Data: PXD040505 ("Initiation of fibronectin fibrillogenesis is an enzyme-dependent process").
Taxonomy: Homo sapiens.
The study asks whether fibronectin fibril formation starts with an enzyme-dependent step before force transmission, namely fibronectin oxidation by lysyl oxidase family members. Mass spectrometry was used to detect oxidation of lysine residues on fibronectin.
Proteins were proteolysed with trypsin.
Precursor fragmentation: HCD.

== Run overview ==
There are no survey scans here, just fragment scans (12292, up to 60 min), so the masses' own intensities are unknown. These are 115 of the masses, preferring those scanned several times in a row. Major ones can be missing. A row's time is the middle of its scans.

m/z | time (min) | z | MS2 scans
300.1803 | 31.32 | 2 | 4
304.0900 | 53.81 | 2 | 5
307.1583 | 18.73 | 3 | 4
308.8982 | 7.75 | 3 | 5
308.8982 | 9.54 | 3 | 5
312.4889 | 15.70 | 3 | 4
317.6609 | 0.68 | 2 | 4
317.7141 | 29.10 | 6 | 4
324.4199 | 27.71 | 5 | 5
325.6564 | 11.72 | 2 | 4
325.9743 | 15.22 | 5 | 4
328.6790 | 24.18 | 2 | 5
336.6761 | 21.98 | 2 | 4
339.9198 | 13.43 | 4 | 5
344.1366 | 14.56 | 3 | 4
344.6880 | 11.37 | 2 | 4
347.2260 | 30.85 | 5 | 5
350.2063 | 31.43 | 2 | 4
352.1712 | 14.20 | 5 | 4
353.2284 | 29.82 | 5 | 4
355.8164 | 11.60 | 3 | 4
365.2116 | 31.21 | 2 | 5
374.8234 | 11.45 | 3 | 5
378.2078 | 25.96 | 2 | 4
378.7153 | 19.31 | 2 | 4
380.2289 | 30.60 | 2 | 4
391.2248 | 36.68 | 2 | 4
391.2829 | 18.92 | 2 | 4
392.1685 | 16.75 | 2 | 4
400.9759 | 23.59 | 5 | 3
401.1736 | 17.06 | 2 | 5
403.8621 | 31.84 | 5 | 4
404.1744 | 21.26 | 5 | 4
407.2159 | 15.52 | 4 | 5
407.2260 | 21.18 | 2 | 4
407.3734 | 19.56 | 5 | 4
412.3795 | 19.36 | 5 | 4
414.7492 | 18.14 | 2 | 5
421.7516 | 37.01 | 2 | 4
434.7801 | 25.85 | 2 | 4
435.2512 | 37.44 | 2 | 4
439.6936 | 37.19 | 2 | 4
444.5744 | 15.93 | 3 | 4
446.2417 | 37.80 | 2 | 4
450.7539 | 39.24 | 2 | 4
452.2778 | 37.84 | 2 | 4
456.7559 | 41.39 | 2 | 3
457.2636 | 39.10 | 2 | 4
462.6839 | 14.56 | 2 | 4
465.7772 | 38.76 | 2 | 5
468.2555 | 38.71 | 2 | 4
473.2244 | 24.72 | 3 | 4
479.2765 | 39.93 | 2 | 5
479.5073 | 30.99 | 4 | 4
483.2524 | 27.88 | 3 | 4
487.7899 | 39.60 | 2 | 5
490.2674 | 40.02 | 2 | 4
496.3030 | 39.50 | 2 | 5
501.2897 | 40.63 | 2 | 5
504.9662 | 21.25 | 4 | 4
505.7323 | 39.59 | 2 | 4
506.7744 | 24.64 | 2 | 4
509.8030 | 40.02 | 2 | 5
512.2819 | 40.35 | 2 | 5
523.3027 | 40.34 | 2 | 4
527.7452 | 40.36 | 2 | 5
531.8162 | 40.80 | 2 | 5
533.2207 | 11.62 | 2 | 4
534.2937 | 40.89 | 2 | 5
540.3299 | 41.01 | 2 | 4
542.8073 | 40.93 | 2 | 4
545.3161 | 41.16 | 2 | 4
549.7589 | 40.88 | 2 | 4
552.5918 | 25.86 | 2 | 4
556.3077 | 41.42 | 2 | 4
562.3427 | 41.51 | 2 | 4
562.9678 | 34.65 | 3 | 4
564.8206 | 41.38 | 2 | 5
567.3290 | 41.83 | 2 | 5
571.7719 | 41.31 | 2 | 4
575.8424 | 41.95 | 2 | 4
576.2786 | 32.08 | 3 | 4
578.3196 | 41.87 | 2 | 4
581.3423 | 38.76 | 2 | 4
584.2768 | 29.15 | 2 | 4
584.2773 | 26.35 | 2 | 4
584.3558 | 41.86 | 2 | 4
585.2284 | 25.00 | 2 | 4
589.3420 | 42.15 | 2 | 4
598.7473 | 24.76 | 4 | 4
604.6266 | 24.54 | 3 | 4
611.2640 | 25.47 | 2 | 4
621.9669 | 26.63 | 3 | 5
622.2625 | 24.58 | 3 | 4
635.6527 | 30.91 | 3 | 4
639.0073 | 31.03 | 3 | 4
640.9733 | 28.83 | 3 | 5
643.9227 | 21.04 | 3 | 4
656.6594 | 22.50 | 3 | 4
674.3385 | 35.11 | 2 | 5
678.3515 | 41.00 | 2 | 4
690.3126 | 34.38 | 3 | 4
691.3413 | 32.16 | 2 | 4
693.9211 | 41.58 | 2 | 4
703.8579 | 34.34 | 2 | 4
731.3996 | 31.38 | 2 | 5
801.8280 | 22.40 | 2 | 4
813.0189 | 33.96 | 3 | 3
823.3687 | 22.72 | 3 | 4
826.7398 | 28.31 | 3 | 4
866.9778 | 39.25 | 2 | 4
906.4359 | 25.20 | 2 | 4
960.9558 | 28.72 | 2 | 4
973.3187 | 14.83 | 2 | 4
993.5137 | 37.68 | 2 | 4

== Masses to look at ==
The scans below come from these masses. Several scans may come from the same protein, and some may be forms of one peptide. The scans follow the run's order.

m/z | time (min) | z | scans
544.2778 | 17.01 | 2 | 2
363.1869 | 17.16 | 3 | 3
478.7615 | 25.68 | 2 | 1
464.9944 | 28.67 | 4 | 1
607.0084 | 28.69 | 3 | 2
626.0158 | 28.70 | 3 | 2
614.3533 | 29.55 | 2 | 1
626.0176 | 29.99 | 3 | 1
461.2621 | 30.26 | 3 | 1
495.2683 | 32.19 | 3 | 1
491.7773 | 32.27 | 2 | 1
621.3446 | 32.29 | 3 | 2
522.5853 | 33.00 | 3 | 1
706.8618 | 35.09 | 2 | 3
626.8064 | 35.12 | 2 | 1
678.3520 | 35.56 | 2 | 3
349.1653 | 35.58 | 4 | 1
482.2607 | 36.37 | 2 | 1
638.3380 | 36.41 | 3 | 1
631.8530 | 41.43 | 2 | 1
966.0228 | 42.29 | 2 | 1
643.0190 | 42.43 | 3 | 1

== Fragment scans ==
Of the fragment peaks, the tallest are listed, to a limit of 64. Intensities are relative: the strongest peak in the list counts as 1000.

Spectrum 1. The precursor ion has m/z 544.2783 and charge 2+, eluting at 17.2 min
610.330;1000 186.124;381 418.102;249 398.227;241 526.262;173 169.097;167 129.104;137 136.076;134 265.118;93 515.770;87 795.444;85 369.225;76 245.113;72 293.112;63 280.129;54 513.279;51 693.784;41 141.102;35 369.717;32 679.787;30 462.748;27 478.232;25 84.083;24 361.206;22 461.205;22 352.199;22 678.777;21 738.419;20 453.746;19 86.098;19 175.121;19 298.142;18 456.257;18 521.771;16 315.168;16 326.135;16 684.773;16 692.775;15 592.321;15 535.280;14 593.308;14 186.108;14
Assignment: YEK[Carbamidomethyl]PGSPPR [likely, 75%]
From: Fibronectin (FN1, P02751), if the peptide is right
Assignments:
136.076 immonium Y
175.121 y1+
265.118 a2+
293.112 b2+
315.168 int. EK[Carbamidomethyl]
352.199 y3-NH3+
369.225 y3+
398.227 y7++
453.746 y8-H2O++
456.257 y4+
461.205 b3-NH3+
462.748 y8++
478.232 b3+
513.279 y5+
535.280 parent-H2O++
592.321 y6-H2O+
593.308 y6-NH3+
610.330 y6+
795.444 y7+

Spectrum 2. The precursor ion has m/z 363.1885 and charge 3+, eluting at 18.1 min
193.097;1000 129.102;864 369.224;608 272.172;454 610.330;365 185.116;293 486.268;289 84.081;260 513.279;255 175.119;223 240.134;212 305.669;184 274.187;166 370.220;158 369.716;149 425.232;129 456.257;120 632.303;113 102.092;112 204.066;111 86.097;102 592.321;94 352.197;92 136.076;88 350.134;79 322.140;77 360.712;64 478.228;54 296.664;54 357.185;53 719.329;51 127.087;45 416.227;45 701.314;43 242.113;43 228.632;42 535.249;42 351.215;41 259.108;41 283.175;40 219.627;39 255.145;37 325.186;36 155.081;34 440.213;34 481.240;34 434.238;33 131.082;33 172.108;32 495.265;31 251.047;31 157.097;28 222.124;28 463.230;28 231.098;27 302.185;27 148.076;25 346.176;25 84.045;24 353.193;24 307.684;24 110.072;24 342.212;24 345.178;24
Assignment: [Carbamidomethyl]-YEKPGSPPR [probable, 90%]
From: Fibronectin (FN1, P02751)
Assignments:
84.045 immonium E-H2O
84.081 immonium K-NH3
127.087 int. PG-CO
136.076 immonium Y
155.081 int. PG
175.119 y1+
185.116 y3++
193.097 a1+
219.627 y4-H2O++
228.632 y4++
242.113 int. PGS
255.145 y2-NH3+
272.172 y2+
283.175 int. KPG
296.664 y6-H2O++
305.669 y6++
322.140 a2+
350.134 b2+
351.215 y3-H2O+
352.197 y3-NH3+
357.185 parent-H2O+++
360.712 y7-H2O++
369.224 y3+
369.716 y7++
425.232 y8-H2O++
434.238 y8++
456.257 y4+
478.228 b3+
495.265 y5-H2O+
513.279 y5+
592.321 y6-H2O+
610.330 y6+
632.303 b5+
719.329 b6+

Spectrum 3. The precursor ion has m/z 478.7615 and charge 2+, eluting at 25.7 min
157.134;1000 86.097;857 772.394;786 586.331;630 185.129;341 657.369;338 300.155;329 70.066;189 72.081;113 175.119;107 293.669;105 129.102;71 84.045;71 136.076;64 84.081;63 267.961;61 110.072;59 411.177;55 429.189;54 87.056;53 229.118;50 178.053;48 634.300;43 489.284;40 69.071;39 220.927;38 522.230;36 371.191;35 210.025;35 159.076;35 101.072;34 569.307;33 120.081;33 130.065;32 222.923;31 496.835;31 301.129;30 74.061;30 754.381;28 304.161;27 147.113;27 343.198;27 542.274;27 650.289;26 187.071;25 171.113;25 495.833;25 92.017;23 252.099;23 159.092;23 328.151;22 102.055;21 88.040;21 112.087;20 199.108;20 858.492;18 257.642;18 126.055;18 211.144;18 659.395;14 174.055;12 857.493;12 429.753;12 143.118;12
Assignment: AIDAPSNLR [confident, 99%]
From: Fibronectin (FN1, P02751)
Assignments:
70.066 immonium P
86.097 immonium L/I
87.056 immonium N
88.040 immonium D
112.087 immonium R-NH3
157.134 a2+
159.076 int. DA-CO
175.119 y1+
185.129 b2+
187.071 int. DA
229.118 int. ID
293.669 y5++
300.155 b3+
343.198 a4+
371.191 b4+
569.307 y5-NH3+
586.331 y5+
657.369 y6+
754.381 y7-H2O+
772.394 y7+

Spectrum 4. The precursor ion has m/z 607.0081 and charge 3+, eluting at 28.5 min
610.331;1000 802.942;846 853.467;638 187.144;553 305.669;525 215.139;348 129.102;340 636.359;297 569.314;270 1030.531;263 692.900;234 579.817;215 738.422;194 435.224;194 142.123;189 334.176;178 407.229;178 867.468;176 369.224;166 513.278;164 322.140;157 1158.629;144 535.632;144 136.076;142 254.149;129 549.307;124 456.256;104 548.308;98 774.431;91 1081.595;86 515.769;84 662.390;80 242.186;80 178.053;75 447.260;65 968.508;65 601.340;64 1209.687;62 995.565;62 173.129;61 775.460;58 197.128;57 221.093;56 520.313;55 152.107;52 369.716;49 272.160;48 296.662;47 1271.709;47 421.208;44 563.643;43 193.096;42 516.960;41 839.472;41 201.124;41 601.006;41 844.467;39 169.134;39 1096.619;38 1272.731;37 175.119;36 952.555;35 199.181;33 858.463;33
Compared with scan 2, this peptide measures about 731.46 Da heavier. Shared peaks include that scan's y1+, y3+, y4+, y5+, y6+, y6++ and y7++. Shifted by that mass: that scan's b2+ to 1081.595 (b9+ here), b3+ to 1209.687 (b10+ here).
Assignment: ITGYIIKYEKPGSPPR [confident, 99%]
From: Fibronectin (FN1, P02751)
Assignments:
136.076 immonium Y
175.119 y1+
187.144 a2+
193.096 int. GY-CO
197.128 b2-H2O+
215.139 b2+
221.093 int. GY
242.186 int. IK
254.149 b3-H2O+
272.160 b3+
296.662 y6-H2O++
305.669 y6++
322.140 int. TGY
334.176 int. GYI
369.224 y3+
369.716 y7++
407.229 a4+
421.208 int. KYE
435.224 b4+
447.260 int. GYII
456.256 y4+
513.278 y5+
515.769 y9++
520.313 a5+
535.632 y14+++
548.308 b5+
549.307 int. KYEK
569.314 y15+++
579.817 y10++
601.006 parent-H2O+++
601.340 parent-H2O+++ isotope
610.331 y6+
636.359 y11++
692.900 y12++
738.422 y7+
774.431 b14++
802.942 y14++
844.467 y15-H2O++
853.467 y15++
867.468 y8+
952.555 b8+
1030.531 y9+
1081.595 b9+
1158.629 y10+
1209.687 b10+
1271.709 y11+

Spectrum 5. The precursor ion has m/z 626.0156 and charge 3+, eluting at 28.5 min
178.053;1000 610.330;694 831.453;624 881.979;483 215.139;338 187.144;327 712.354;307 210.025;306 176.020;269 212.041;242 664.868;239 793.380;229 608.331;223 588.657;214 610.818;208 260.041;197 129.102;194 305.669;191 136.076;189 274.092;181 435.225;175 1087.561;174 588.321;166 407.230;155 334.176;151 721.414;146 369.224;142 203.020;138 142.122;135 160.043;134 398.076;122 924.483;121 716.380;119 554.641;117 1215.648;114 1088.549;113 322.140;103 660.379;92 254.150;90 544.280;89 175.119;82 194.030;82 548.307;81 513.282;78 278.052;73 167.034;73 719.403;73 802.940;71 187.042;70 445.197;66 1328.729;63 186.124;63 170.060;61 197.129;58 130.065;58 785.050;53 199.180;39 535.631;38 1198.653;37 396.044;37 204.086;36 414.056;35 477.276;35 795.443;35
Against scan 4, the neutral mass is about 57.02 Da heavier. Shared peaks include that scan's b2+, b4+, b5+, y1+, y3+, y5+, y6+ and y6++. Shifted by that mass, divided by the ion's charge: that scan's b14++ to 802.940, y7+ to 795.443, y8+ to 924.483, y9+ to 1087.561, y9++ to 544.280.
Assignment: ITGYIIKYEK[Carbamidomethyl]PGSPPR [likely, 70%]
From: Fibronectin (FN1, P02751), if the peptide is right
Assignments:
136.076 immonium Y
175.119 y1+
187.144 a2+
197.129 b2-H2O+
215.139 b2+
254.150 b3-H2O+
305.669 y6++
322.140 int. TGY
334.176 int. GYI
369.224 y3+
407.230 a4+
435.225 b4+
513.282 y5+
535.631 y13+++
544.280 y9++
548.307 b5+
554.641 y14+++
588.321 y15+++
588.657 y15+++ isotope
608.331 y10++
610.330 y6+
664.868 y11++
721.414 y12++
795.443 y7+
802.940 b14++
831.453 y14++
881.979 y15++
924.483 y8+
1087.561 y9+
1215.648 y10+
1328.729 y11+

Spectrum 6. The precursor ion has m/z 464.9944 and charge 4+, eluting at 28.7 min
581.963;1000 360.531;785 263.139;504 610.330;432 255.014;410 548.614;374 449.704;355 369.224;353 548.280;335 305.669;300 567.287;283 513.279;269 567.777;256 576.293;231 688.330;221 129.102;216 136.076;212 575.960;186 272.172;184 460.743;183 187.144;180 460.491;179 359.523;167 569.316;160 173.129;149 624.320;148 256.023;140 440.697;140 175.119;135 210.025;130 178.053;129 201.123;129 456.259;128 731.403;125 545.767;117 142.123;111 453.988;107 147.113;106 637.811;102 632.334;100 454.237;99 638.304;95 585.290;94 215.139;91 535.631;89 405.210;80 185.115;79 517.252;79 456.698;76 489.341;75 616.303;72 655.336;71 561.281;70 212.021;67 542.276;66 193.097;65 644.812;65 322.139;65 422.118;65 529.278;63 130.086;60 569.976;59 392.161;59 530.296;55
Compared with scan 4, this peptide measures about 37.95 Da heavier. The peaks in common include that scan's b2+, y1+, y3+, y4+, y5+, y6+ and y6++. Shifted by that mass, divided by the ion's charge: scan 4's y11++ to 655.336, y14+++ to 548.280, y15+++ to 581.963.
Assignment: ITGYIIKYEKPGSPPR, carrying a calcium ion in place of two protons (+37.947 Da) at an undetermined site [probable, 90%]
From: Fibronectin (FN1, P02751)
Assignments:
136.076 immonium Y
175.119 y1+
185.115 y3++
187.144 a2+
215.139 b2+
272.172 y2+
305.669 y6++
322.139 int. TGY
369.224 y3+
456.259 y4+
460.491 parent-H2O++++
460.743 parent-NH3++++
513.279 y5+
530.296 b5-H2O+
548.280 y14+++
548.614 y14+++ isotope
581.963 y15+++
610.330 y6+
624.320 b10++
655.336 y11++

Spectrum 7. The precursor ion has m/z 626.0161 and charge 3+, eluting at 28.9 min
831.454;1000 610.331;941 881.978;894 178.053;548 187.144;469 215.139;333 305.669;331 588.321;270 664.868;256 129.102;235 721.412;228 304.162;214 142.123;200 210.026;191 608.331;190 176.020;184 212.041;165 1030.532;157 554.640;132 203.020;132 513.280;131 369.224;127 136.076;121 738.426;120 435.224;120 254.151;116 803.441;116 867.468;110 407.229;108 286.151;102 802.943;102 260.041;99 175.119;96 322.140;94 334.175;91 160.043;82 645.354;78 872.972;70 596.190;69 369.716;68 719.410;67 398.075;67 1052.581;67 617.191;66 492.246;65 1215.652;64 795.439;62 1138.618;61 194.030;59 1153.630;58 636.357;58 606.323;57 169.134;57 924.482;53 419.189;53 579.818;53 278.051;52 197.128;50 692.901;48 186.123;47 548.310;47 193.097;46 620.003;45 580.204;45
Compared with scan 4, the neutral mass is about 57.02 Da heavier. Recurring here: scan 4's y3+, y5+, y6+, y6++, y7+, y7++, y8+ and y9+. Shifted by that mass, divided by the ion's charge: that scan's b9+ to 1138.618, b14++ to 802.943, y10+ to 1215.652, y10++ to 608.331, y11++ to 664.868.
Assignment: ITGYIIK[Carbamidomethyl]YEKPGSPPR [likely, 75%]
From: Fibronectin (FN1, P02751), if the peptide is right
Assignments:
136.076 immonium Y
175.119 y1+
187.144 a2+
197.128 b2-H2O+
215.139 b2+
254.151 b3-H2O+
305.669 y6++
322.140 int. TGY
334.175 int. GYI
369.224 y3+
369.716 y7++
407.229 a4+
435.224 b4+
513.280 y5+
548.310 b5+
554.640 y14+++
588.321 y15+++
606.323 int. K[Carbamidomethyl]YEK
608.331 y10++
610.331 y6+
664.868 y11++
721.412 y12++
738.426 y7+
802.943 b14++
803.441 b14++ isotope
831.454 y14++
867.468 y8+
872.972 y15-H2O++
881.978 y15++
1030.532 y9+
1138.618 b9+
1215.652 y10+

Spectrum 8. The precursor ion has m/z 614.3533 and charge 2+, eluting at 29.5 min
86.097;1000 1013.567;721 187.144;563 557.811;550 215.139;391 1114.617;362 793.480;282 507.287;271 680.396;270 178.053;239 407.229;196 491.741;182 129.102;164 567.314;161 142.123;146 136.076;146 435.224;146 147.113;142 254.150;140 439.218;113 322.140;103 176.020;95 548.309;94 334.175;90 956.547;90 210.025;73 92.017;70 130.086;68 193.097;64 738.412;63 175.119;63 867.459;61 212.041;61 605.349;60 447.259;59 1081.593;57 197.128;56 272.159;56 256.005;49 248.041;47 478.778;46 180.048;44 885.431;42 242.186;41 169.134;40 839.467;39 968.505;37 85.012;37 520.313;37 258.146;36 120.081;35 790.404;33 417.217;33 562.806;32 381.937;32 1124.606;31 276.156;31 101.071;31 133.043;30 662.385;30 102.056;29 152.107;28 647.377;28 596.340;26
Compared with scan 4, this peptide measures about 591.31 Da lighter. Recurring here: scan 4's b2+, b3+, b4+, b5+ and b9+. Moved by the same mass: that scan's y7+ to 147.113 (y1+ here), y8+ to 276.156 (y2+ here), y9+ to 439.218 (y3+ here), y10+ to 567.314 (y4+ here), y11+ to 680.396 (y5+ here).
Assignment: ITGYIIKYEK [confident, 99%]
From: Fibronectin (FN1, P02751)
Assignments:
86.097 immonium L/I
102.056 immonium E
129.102 y1-H2O+
130.086 y1-NH3+
136.076 immonium Y
147.113 y1+
187.144 a2+
197.128 b2-H2O+
215.139 b2+
242.186 int. IK
254.150 b3-H2O+
258.146 y2-H2O+
272.159 b3+
276.156 y2+
322.140 int. TGY
334.175 int. GYI
407.229 a4+
417.217 b4-H2O+
435.224 b4+
439.218 y3+
447.259 int. GYII
478.778 y7++
507.287 y8++
520.313 a5+
548.309 b5+
557.811 y9++
567.314 y4+
605.349 parent-H2O++
662.385 y5-H2O+
680.396 y5+
793.480 y6+
956.547 y7+
1013.567 y8+
1081.593 b9+
1114.617 y9+

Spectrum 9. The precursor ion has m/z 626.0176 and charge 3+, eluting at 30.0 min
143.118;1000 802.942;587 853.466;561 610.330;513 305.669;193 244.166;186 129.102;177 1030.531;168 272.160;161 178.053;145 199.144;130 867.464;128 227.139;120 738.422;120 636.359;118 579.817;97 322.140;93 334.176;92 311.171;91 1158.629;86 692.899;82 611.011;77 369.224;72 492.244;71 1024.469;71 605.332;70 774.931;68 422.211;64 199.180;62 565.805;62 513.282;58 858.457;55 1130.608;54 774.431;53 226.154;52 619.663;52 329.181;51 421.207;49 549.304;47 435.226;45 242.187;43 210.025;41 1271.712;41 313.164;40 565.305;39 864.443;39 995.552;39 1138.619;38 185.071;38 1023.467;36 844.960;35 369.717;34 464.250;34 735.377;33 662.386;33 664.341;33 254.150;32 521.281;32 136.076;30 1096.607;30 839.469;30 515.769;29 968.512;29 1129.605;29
Against scan 4, the neutral mass is about 57.03 Da heavier. Shared peaks include scan 4's y9+, y9++, y10+, y10++, y11+, y11++, y12++ and y15++. Shifted by that mass: scan 4's b2+ to 272.160, b3+ to 329.181, b4+ to 492.244, b5+ to 605.332, b9+ to 1138.619.
Assignment: [Carbamidomethyl]-ITGYIIKYEKPGSPPR [likely, 75%]
From: Fibronectin (FN1, P02751), if the peptide is right
Assignments:
136.076 immonium Y
143.118 a1+
226.154 int. KP
242.187 int. IK
244.166 a2+
254.150 b2-H2O+
272.160 b2+
305.669 y6++
311.171 b3-H2O+
322.140 int. TGY
329.181 b3+
334.176 int. GYI
369.224 y3+
369.717 y7++
421.207 int. KYE
435.226 int. TGYI
464.250 a4+
492.244 b4+
513.282 y5+
515.769 y9++
549.304 int. KYEK
579.817 y10++
605.332 b5+
610.330 y6+
636.359 y11++
692.899 y12++
738.422 y7+
774.431 y13++
774.931 y13++ isotope
802.942 b14++
844.960 y15-NH3++
853.466 y15++
867.464 y8+
1030.531 y9+
1138.619 b9+
1158.629 y10+
1271.712 y11+

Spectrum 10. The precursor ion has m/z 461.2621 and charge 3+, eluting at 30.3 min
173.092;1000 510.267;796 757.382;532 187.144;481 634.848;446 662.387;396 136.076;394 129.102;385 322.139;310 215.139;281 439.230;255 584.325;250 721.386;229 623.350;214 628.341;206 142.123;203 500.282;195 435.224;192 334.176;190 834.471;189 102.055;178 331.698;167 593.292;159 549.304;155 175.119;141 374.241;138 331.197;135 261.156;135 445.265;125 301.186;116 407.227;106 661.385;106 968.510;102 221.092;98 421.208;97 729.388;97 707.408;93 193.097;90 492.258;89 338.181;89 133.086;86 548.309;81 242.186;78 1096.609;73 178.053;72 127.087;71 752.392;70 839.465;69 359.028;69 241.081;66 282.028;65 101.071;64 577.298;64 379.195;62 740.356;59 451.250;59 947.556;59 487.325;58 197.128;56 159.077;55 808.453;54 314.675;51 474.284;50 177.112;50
Compared with scan 8, the neutral mass is about 154.07 Da heavier. Recurring here: scan 8's b2+, b4+ and b5+. Moved by the same mass: scan 8's y1+ to 301.186 (y3+ here), y3+ to 593.292 (y5+ here), y4+ to 721.386 (y6+ here), y5+ to 834.471 (y7+ here), y6+ to 947.556 (y8+ here).
Assignment: ITGYIIKYEKPG [confident, 99%]
From: Fibronectin (FN1, P02751)
Assignments:
102.055 immonium E
136.076 immonium Y
173.092 y2+
187.144 a2+
197.128 b2-H2O+
215.139 b2+
301.186 y3+
322.139 int. TGY
334.176 int. GYI
407.227 a4+
421.208 int. KYE
435.224 b4+
474.284 y8++
548.309 b5+
549.304 int. KYEK
584.325 y10++
593.292 y5+
634.848 y11++
661.385 b6+
721.386 y6+
834.471 y7+
947.556 y8+

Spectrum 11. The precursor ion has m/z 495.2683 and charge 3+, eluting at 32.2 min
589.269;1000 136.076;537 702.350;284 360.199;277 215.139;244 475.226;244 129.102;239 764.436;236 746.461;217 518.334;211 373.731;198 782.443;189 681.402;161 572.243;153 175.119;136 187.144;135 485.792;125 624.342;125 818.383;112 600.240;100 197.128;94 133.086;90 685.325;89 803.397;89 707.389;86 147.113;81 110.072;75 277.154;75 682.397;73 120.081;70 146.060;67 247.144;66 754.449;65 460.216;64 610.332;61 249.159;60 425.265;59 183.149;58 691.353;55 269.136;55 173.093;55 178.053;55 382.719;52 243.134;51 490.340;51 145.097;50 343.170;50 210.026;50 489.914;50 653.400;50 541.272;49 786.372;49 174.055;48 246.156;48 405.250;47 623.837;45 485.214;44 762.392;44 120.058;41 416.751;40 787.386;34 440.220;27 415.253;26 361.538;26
Assignment: KIYLYTLNDNAR [confident, 99%]
From: Fibronectin (FN1, P02751)
Assignments:
136.076 immonium Y
175.119 y1+
187.144 int. TL-CO
197.128 int. TL-H2O
215.139 int. TL
246.156 y2+
249.159 int. IY-CO
277.154 int. IY
343.170 y3-NH3+
360.199 y3+
382.719 b6-H2O++
405.250 b3+
440.220 int. YLY
475.226 y4+
490.340 a4+
518.334 b4+
572.243 y5-NH3+
589.269 y5+
653.400 a5+
681.402 b5+
685.325 y6-NH3+
702.350 y6+
754.449 a6+
764.436 b6-H2O+
782.443 b6+
786.372 y7-NH3+
803.397 y7+

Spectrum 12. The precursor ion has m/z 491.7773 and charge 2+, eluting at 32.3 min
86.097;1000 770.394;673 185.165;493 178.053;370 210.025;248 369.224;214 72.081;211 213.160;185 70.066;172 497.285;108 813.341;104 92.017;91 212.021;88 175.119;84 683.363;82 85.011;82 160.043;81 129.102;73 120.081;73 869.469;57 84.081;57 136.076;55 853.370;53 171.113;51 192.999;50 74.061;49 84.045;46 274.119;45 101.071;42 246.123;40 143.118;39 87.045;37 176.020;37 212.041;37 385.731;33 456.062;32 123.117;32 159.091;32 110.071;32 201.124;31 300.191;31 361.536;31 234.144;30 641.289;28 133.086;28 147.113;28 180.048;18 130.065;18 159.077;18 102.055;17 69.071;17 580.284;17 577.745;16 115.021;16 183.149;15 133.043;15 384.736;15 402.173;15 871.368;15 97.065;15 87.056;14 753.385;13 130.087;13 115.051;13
Assignment: LVSWQPPR [confident, 99%]
From: Fibronectin (FN1, P02751)
Assignments:
70.066 immonium P
72.081 immonium V
84.045 immonium Q-NH3
86.097 immonium L/I
101.071 immonium Q
159.091 immonium W
175.119 y1+
185.165 a2+
213.160 b2+
246.123 int. SW-CO
274.119 int. SW
300.191 b3+
369.224 y3+
497.285 y4+
683.363 y5+
770.394 y6+
869.469 y7+

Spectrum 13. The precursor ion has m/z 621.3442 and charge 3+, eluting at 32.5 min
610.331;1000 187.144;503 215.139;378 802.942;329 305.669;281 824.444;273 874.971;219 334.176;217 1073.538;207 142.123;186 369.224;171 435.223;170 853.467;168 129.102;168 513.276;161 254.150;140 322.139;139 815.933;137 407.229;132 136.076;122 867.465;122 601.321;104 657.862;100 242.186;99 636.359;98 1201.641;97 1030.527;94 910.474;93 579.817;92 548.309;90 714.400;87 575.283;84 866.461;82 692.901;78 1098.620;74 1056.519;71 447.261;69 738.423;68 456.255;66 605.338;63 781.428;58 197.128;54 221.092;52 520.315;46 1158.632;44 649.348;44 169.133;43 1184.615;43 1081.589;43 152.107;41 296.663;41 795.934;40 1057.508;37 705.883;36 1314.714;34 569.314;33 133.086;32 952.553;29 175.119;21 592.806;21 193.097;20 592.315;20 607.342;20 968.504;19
Compared with scan 4, the neutral mass is about 43.01 Da heavier. Shared peaks include scan 4's b8+, b9+, y1+, y3+, y4+, y5+, y6+ and y6++. Moved by the same mass, divided by the ion's charge: that scan's b14++ to 795.934, y7+ to 781.428, y8+ to 910.474, y9+ to 1073.538, y10+ to 1201.641.
Assignment: ITGYIIKYEK[Carbamyl]PGSPPR [probable, 90%]
From: Fibronectin (FN1, P02751)
Assignments:
136.076 immonium Y
175.119 y1+
187.144 a2+
193.097 int. GY-CO
197.128 b2-H2O+
215.139 b2+
221.092 int. GY
242.186 int. IK
254.150 b3-H2O+
296.663 y6-H2O++
305.669 y6++
322.139 int. TGY
334.176 int. GYI
369.224 y3+
407.229 a4+
435.223 b4+
447.261 int. GYII
456.255 y4+
513.276 y5+
520.315 a5+
548.309 b5+
592.315 y6-H2O+
592.806 y10-NH3++
601.321 y10++
610.331 y6+
649.348 y11-NH3++
657.862 y11++
705.883 y12-NH3++
714.400 y12++
781.428 y7+
795.934 b14++
815.933 y14-NH3++
824.444 y14++
866.461 y15-NH3++
874.971 y15++
910.474 y8+
952.553 b8+
1056.519 y9-NH3+
1073.538 y9+
1081.589 b9+
1184.615 y10-NH3+
1201.641 y10+
1314.714 y11+

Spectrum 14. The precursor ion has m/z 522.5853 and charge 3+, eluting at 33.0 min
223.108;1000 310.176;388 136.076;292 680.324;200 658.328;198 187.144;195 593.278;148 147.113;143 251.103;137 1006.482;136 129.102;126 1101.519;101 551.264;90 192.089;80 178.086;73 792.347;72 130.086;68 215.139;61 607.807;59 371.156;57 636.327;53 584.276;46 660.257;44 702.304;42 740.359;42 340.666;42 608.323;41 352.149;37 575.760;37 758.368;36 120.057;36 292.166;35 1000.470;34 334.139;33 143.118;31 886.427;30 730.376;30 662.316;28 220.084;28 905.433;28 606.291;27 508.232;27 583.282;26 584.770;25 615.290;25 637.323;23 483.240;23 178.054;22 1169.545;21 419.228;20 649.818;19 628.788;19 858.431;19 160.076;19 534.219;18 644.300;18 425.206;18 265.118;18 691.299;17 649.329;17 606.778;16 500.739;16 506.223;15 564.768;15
Assignment: no reliable match

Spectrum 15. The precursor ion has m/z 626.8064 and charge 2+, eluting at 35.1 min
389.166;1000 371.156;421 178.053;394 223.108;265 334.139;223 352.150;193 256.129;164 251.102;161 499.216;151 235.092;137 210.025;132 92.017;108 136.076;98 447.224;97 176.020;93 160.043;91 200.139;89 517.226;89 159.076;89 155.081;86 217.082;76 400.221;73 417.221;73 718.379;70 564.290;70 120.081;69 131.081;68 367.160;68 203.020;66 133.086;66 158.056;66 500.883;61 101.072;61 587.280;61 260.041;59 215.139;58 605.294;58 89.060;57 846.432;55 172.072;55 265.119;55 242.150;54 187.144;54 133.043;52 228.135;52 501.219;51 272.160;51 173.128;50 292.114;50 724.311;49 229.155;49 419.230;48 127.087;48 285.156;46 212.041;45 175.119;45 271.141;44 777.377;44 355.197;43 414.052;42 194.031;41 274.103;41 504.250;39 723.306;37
Assignment: SYTITGLQPGTD [confident, 99%]
From: Fibronectin (FN1, P02751)
Assignments:
101.072 immonium Q
127.087 int. PG-CO
131.081 int. TG-CO
136.076 immonium Y
155.081 int. PG
159.076 int. TG
187.144 int. TI-CO
215.139 int. TI
217.082 y2-H2O+
223.108 a2+
235.092 y2+
242.150 int. LQ
251.102 b2+
256.129 int. PGT
265.119 int. YT
272.160 int. ITG
274.103 y3-H2O+
292.114 y3+
334.139 b3-H2O+
352.150 b3+
371.156 y4-H2O+
389.166 y4+
400.221 int. TGLQ
447.224 b4-H2O+
499.216 y5-H2O+
517.226 y5+
605.294 b6-H2O+
718.379 b7-H2O+
846.432 b8-H2O+

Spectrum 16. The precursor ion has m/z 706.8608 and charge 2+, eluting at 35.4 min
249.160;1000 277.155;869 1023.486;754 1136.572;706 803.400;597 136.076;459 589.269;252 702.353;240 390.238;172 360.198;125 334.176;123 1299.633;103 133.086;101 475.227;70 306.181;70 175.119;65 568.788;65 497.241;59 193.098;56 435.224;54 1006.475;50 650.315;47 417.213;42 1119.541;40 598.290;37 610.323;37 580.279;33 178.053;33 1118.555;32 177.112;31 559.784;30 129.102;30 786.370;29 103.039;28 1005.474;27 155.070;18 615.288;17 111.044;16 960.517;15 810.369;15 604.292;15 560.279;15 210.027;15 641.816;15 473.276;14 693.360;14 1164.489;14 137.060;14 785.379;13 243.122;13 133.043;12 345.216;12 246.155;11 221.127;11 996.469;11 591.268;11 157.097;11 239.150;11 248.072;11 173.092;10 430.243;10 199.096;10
Assignment: unknown

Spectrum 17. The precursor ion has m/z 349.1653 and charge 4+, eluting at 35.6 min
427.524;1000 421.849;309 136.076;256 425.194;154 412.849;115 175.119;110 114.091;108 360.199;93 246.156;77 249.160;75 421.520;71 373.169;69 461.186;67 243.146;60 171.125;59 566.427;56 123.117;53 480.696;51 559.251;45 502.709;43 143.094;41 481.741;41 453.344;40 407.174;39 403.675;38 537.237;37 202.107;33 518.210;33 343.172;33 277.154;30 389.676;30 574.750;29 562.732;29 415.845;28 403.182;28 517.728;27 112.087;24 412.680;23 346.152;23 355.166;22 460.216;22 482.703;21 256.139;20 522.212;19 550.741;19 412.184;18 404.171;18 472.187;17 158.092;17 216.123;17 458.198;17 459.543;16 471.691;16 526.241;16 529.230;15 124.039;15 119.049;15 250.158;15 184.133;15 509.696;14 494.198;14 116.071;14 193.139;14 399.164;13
Relative to scan 11, this peptide measures about 90.15 Da lighter. Shared peaks include that scan's y1+, y2+ and y3+.
Assignment: IYLYTLNDNAR, carrying a calcium ion in place of two protons (+37.947 Da) at an undetermined site [probable, 90%]
From: Fibronectin (FN1, P02751)
Assignments:
112.087 immonium R-NH3
136.076 immonium Y
158.092 y1-NH3+
175.119 y1+
246.156 y2+
249.160 a2+
277.154 b2+
343.172 y3-NH3+
360.199 y3+
494.198 y8-NH3++
502.709 y8++
550.741 y9-NH3++
559.251 y9++

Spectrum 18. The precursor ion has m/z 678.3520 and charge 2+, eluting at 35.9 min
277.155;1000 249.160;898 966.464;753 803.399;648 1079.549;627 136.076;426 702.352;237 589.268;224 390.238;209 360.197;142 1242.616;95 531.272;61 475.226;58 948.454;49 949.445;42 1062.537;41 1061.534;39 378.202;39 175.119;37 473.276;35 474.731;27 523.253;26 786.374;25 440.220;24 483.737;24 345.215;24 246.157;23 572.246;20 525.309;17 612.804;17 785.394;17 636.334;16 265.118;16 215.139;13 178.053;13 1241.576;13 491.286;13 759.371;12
Relative to scan 17, this peptide measures about 37.94 Da lighter. Recurring here: that scan's b2+, y1+, y2+ and y3+. Moved by the same mass, divided by the ion's charge: scan 17's y8++ to 483.737.
Assignment: IYLYTLNDNAR [confident, 99%]
From: Fibronectin (FN1, P02751)
Assignments:
136.076 immonium Y
175.119 y1+
215.139 int. TL
246.157 y2+
249.160 a2+
265.118 int. YT
277.155 b2+
360.197 y3+
378.202 int. LYT
390.238 b3+
440.220 int. YLY
474.731 y8-H2O++
475.226 y4+
483.737 y8++
491.286 int. LYTL
531.272 y9-H2O++
572.246 y5-NH3+
589.268 y5+
612.804 y10-H2O++
636.334 b5-H2O+
702.352 y6+
785.394 y7-H2O+
786.374 y7-NH3+
803.399 y7+
948.454 y8-H2O+
949.445 y8-NH3+
966.464 y8+
1061.534 y9-H2O+
1062.537 y9-H2O+ isotope
1079.549 y9+
1242.616 y10+

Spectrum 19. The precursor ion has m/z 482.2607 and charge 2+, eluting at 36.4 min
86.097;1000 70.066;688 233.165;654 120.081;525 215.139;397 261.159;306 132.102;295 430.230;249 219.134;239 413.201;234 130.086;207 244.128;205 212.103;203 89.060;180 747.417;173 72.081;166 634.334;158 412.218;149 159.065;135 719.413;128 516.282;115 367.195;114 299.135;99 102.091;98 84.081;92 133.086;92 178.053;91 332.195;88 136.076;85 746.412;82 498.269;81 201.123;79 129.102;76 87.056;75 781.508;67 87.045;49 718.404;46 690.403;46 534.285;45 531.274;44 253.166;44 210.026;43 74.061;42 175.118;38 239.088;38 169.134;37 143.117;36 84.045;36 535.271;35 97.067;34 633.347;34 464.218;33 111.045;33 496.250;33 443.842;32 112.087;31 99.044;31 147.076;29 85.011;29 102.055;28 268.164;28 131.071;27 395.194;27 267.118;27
Assignment: FLATTPNSL [confident, 99%]
From: Fibronectin (FN1, P02751)
Assignments:
70.066 immonium P
74.061 immonium T
86.097 immonium L/I
87.056 immonium N
120.081 immonium F
132.102 y1+
201.123 y2-H2O+
212.103 int. PN
219.134 y2+
233.165 a2+
261.159 b2+
299.135 int. PNS
332.195 b3+
412.218 y4-H2O+
413.201 y4-NH3+
430.230 y4+
516.282 b5-H2O+
531.274 y5+
534.285 b5+

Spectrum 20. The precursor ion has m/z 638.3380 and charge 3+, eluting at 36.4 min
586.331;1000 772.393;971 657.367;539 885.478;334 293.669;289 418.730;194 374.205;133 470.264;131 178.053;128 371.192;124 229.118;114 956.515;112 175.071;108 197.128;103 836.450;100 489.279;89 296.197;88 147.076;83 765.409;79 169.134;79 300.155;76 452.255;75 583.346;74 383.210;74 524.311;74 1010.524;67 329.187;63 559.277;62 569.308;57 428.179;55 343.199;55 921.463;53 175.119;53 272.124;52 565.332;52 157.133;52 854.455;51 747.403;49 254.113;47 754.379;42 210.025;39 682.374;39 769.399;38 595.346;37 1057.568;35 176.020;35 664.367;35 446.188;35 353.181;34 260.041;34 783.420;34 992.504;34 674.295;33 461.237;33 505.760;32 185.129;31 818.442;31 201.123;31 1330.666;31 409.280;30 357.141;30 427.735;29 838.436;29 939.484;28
Against scan 3, the neutral mass is about 956.48 Da heavier. Shared peaks include scan 3's y1+, y5+, y5++, y6+ and y7+.
Assignment: SSPVVIDASTAIDAPSNLR [confident, 99%]
From: Fibronectin (FN1, P02751)
Assignments:
147.076 a2+
157.133 int. AI-CO
169.134 int. PV-CO
175.071 b2+
175.119 y1+
185.129 int. AI
197.128 int. PV
201.123 int. ID-CO
229.118 int. ID
254.113 b3-H2O+
272.124 b3+
293.669 y5++
296.197 int. PVV
300.155 int. IDA
329.187 y6++
343.199 a4+
353.181 b4-H2O+
371.192 b4+
409.280 int. PVVI
452.255 b5-H2O+
470.264 b5+
489.279 y4+
524.311 int. PVVID
565.332 b6-H2O+
569.308 y5-NH3+
583.346 b6+
586.331 y5+
595.346 int. PVVIDA
657.367 y6+
754.379 y7-H2O+
772.393 y7+
838.436 b9-H2O+
885.478 y8+
939.484 b10-H2O+
956.515 y9+
1010.524 b11-H2O+
1057.568 y10+
1330.666 y13+

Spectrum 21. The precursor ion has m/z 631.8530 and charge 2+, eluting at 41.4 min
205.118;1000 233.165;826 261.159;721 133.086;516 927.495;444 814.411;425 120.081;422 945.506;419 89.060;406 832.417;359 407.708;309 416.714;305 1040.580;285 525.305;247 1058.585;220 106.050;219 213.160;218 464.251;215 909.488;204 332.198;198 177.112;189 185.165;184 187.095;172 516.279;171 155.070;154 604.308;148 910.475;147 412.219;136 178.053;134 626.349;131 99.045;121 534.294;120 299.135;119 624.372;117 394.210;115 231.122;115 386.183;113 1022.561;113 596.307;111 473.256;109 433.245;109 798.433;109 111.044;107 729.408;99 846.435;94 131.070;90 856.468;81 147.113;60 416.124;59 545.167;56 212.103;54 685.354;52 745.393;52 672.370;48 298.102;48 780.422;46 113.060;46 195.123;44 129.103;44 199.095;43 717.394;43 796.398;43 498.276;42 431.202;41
Compared with scan 19, this peptide measures about 299.18 Da heavier. Shared peaks include that scan's b2+, b3+ and b5+. Shifted by that mass: that scan's y4+ to 729.408 (y7+ here).
Assignment: FLATTPNSLLVS [confident, 99%]
From: Fibronectin (FN1, P02751)
Assignments:
106.050 y1+
120.081 immonium F
185.165 int. LV-CO
205.118 y2+
212.103 int. PN
213.160 int. LV
233.165 a2+
261.159 b2+
299.135 int. PNS
332.198 b3+
412.219 int. PNSL
433.245 b4+
516.279 b5-H2O+
525.305 int. PNSLL
534.294 b5+
624.372 int. PNSLLV
717.394 a7+
729.408 y7+
745.393 b7+
814.411 b8-H2O+
832.417 b8+
927.495 b9-H2O+
945.506 b9+
1040.580 b10-H2O+
1058.585 b10+

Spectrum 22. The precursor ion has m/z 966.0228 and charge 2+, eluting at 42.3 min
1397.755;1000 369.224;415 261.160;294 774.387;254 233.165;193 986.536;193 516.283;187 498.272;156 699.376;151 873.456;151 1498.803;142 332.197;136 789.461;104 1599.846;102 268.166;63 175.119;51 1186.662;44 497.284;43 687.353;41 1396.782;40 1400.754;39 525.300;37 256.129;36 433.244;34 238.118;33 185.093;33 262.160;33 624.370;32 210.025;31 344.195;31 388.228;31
Relative to scan 21, the neutral mass is about 668.34 Da heavier. The peaks in common include scan 21's b2+, b3+ and b4+. Moved by the same mass: that scan's y1+ to 774.387 (y6+ here), y2+ to 873.456 (y7+ here), y7+ to 1397.755 (y12+ here).
Assignment: FLATTPNSLLVSW[Trp->Kynurenin]QPPR [probable, 90%]
From: Fibronectin (FN1, P02751)
Assignments:
175.119 y1+
233.165 a2+
261.160 b2+
332.197 b3+
369.224 y3+
433.244 b4+
497.284 y4+
516.283 b5-H2O+
525.300 int. PNSLL
624.370 int. PNSLLV
687.353 y5+
699.376 y12++
774.387 y6+
873.456 y7+
986.536 y8+
1186.662 y10+
1397.755 y12+
1498.803 y13+
1599.846 y14+

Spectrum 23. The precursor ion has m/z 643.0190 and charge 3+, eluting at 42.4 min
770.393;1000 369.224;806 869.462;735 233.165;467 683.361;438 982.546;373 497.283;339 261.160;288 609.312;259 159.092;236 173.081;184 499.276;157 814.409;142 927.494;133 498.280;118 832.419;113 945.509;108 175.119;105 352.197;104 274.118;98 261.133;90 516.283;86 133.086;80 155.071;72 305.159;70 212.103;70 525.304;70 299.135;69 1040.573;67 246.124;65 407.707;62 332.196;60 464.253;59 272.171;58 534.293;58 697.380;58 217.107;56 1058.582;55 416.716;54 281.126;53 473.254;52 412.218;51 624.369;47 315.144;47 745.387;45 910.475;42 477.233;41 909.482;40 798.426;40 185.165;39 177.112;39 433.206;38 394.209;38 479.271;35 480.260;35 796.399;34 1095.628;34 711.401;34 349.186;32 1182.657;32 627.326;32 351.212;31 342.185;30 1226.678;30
Against scan 22, this peptide measures about 4.00 Da lighter. The peaks in common include scan 22's b2+, b3+, y1+, y3+ and y4+. Shifted by that mass: that scan's y5+ to 683.361, y6+ to 770.393, y7+ to 869.462, y8+ to 982.546, y10+ to 1182.657.
Assignment: FLATTPNSLLVSWQPPR [confident, 99%]
From: Fibronectin (FN1, P02751)
Assignments:
159.092 immonium W
175.119 y1+
212.103 int. PN
233.165 a2+
246.124 int. SW-CO
261.160 b2+
272.171 y2+
274.118 int. SW
281.126 int. PNS-H2O
299.135 int. PNS
315.144 int. WQ
332.196 b3+
342.185 y5++
351.212 y3-H2O+
352.197 y3-NH3+
369.224 y3+
412.218 int. PNSL
479.271 y4-H2O+
480.260 y4-NH3+
497.283 y4+
516.283 b5-H2O+
525.304 int. PNSLL
534.293 b5+
624.369 int. PNSLLV
683.361 y5+
697.380 y12++
745.387 b7+
770.393 y6+
798.426 y14++
814.409 b8-H2O+
832.419 b8+
869.462 y7+
927.494 b9-H2O+
945.509 b9+
982.546 y8+
1040.573 b10-H2O+
1058.582 b10+
1095.628 y9+
1182.657 y10+
1226.678 b12-H2O+

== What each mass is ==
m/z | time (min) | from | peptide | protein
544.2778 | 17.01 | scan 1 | YEK[Carbamidomethyl]PGSPPR (uncertain) | FN1, if the peptide is right
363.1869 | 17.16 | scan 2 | [Carbamidomethyl]-YEKPGSPPR | FN1
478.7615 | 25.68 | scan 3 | AIDAPSNLR | FN1
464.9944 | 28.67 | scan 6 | ITGYIIKYEKPGSPPR, carrying a calcium ion in place of two protons (+37.947 Da) at an undetermined site | FN1
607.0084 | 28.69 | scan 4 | ITGYIIKYEKPGSPPR | FN1
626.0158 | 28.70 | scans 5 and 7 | ITGYIIK[Carbamidomethyl]YEKPGSPPR (uncertain) | FN1, if the peptide is right
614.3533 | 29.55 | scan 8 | ITGYIIKYEK | FN1
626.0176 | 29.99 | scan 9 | [Carbamidomethyl]-ITGYIIKYEKPGSPPR (uncertain) | FN1, if the peptide is right
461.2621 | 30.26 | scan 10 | ITGYIIKYEKPG | FN1
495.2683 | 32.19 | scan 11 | KIYLYTLNDNAR | FN1
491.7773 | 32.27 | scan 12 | LVSWQPPR | FN1
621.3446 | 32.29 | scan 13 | ITGYIIKYEK[Carbamyl]PGSPPR | FN1
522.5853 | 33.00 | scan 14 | unlabelled | -
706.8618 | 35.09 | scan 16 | unlabelled | -
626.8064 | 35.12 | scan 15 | SYTITGLQPGTD | FN1
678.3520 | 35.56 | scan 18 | IYLYTLNDNAR | FN1
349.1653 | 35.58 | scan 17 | IYLYTLNDNAR with a calcium ion in place of two protons (+37.947 Da); the site is not settled | FN1
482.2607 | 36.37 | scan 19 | FLATTPNSL | FN1
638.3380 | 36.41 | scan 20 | SSPVVIDASTAIDAPSNLR | FN1
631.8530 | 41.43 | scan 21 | FLATTPNSLLVS | FN1
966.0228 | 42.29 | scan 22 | FLATTPNSLLVSW[Trp->Kynurenin]QPPR | FN1
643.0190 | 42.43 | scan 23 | FLATTPNSLLVSWQPPR | FN1

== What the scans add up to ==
- Scans 2, 3, 4, 6, 8, 10, 11, 12, 13, 15, 17, 18, 19, 20, 21, 22 and 23: 13 peptides of Fibronectin (FN1, P02751). These scans cover residues 1958-1969, 1971-2018 and 2021-2036 of its 2477 residues. Scans 1, 5, 7 and 9 may belong here too.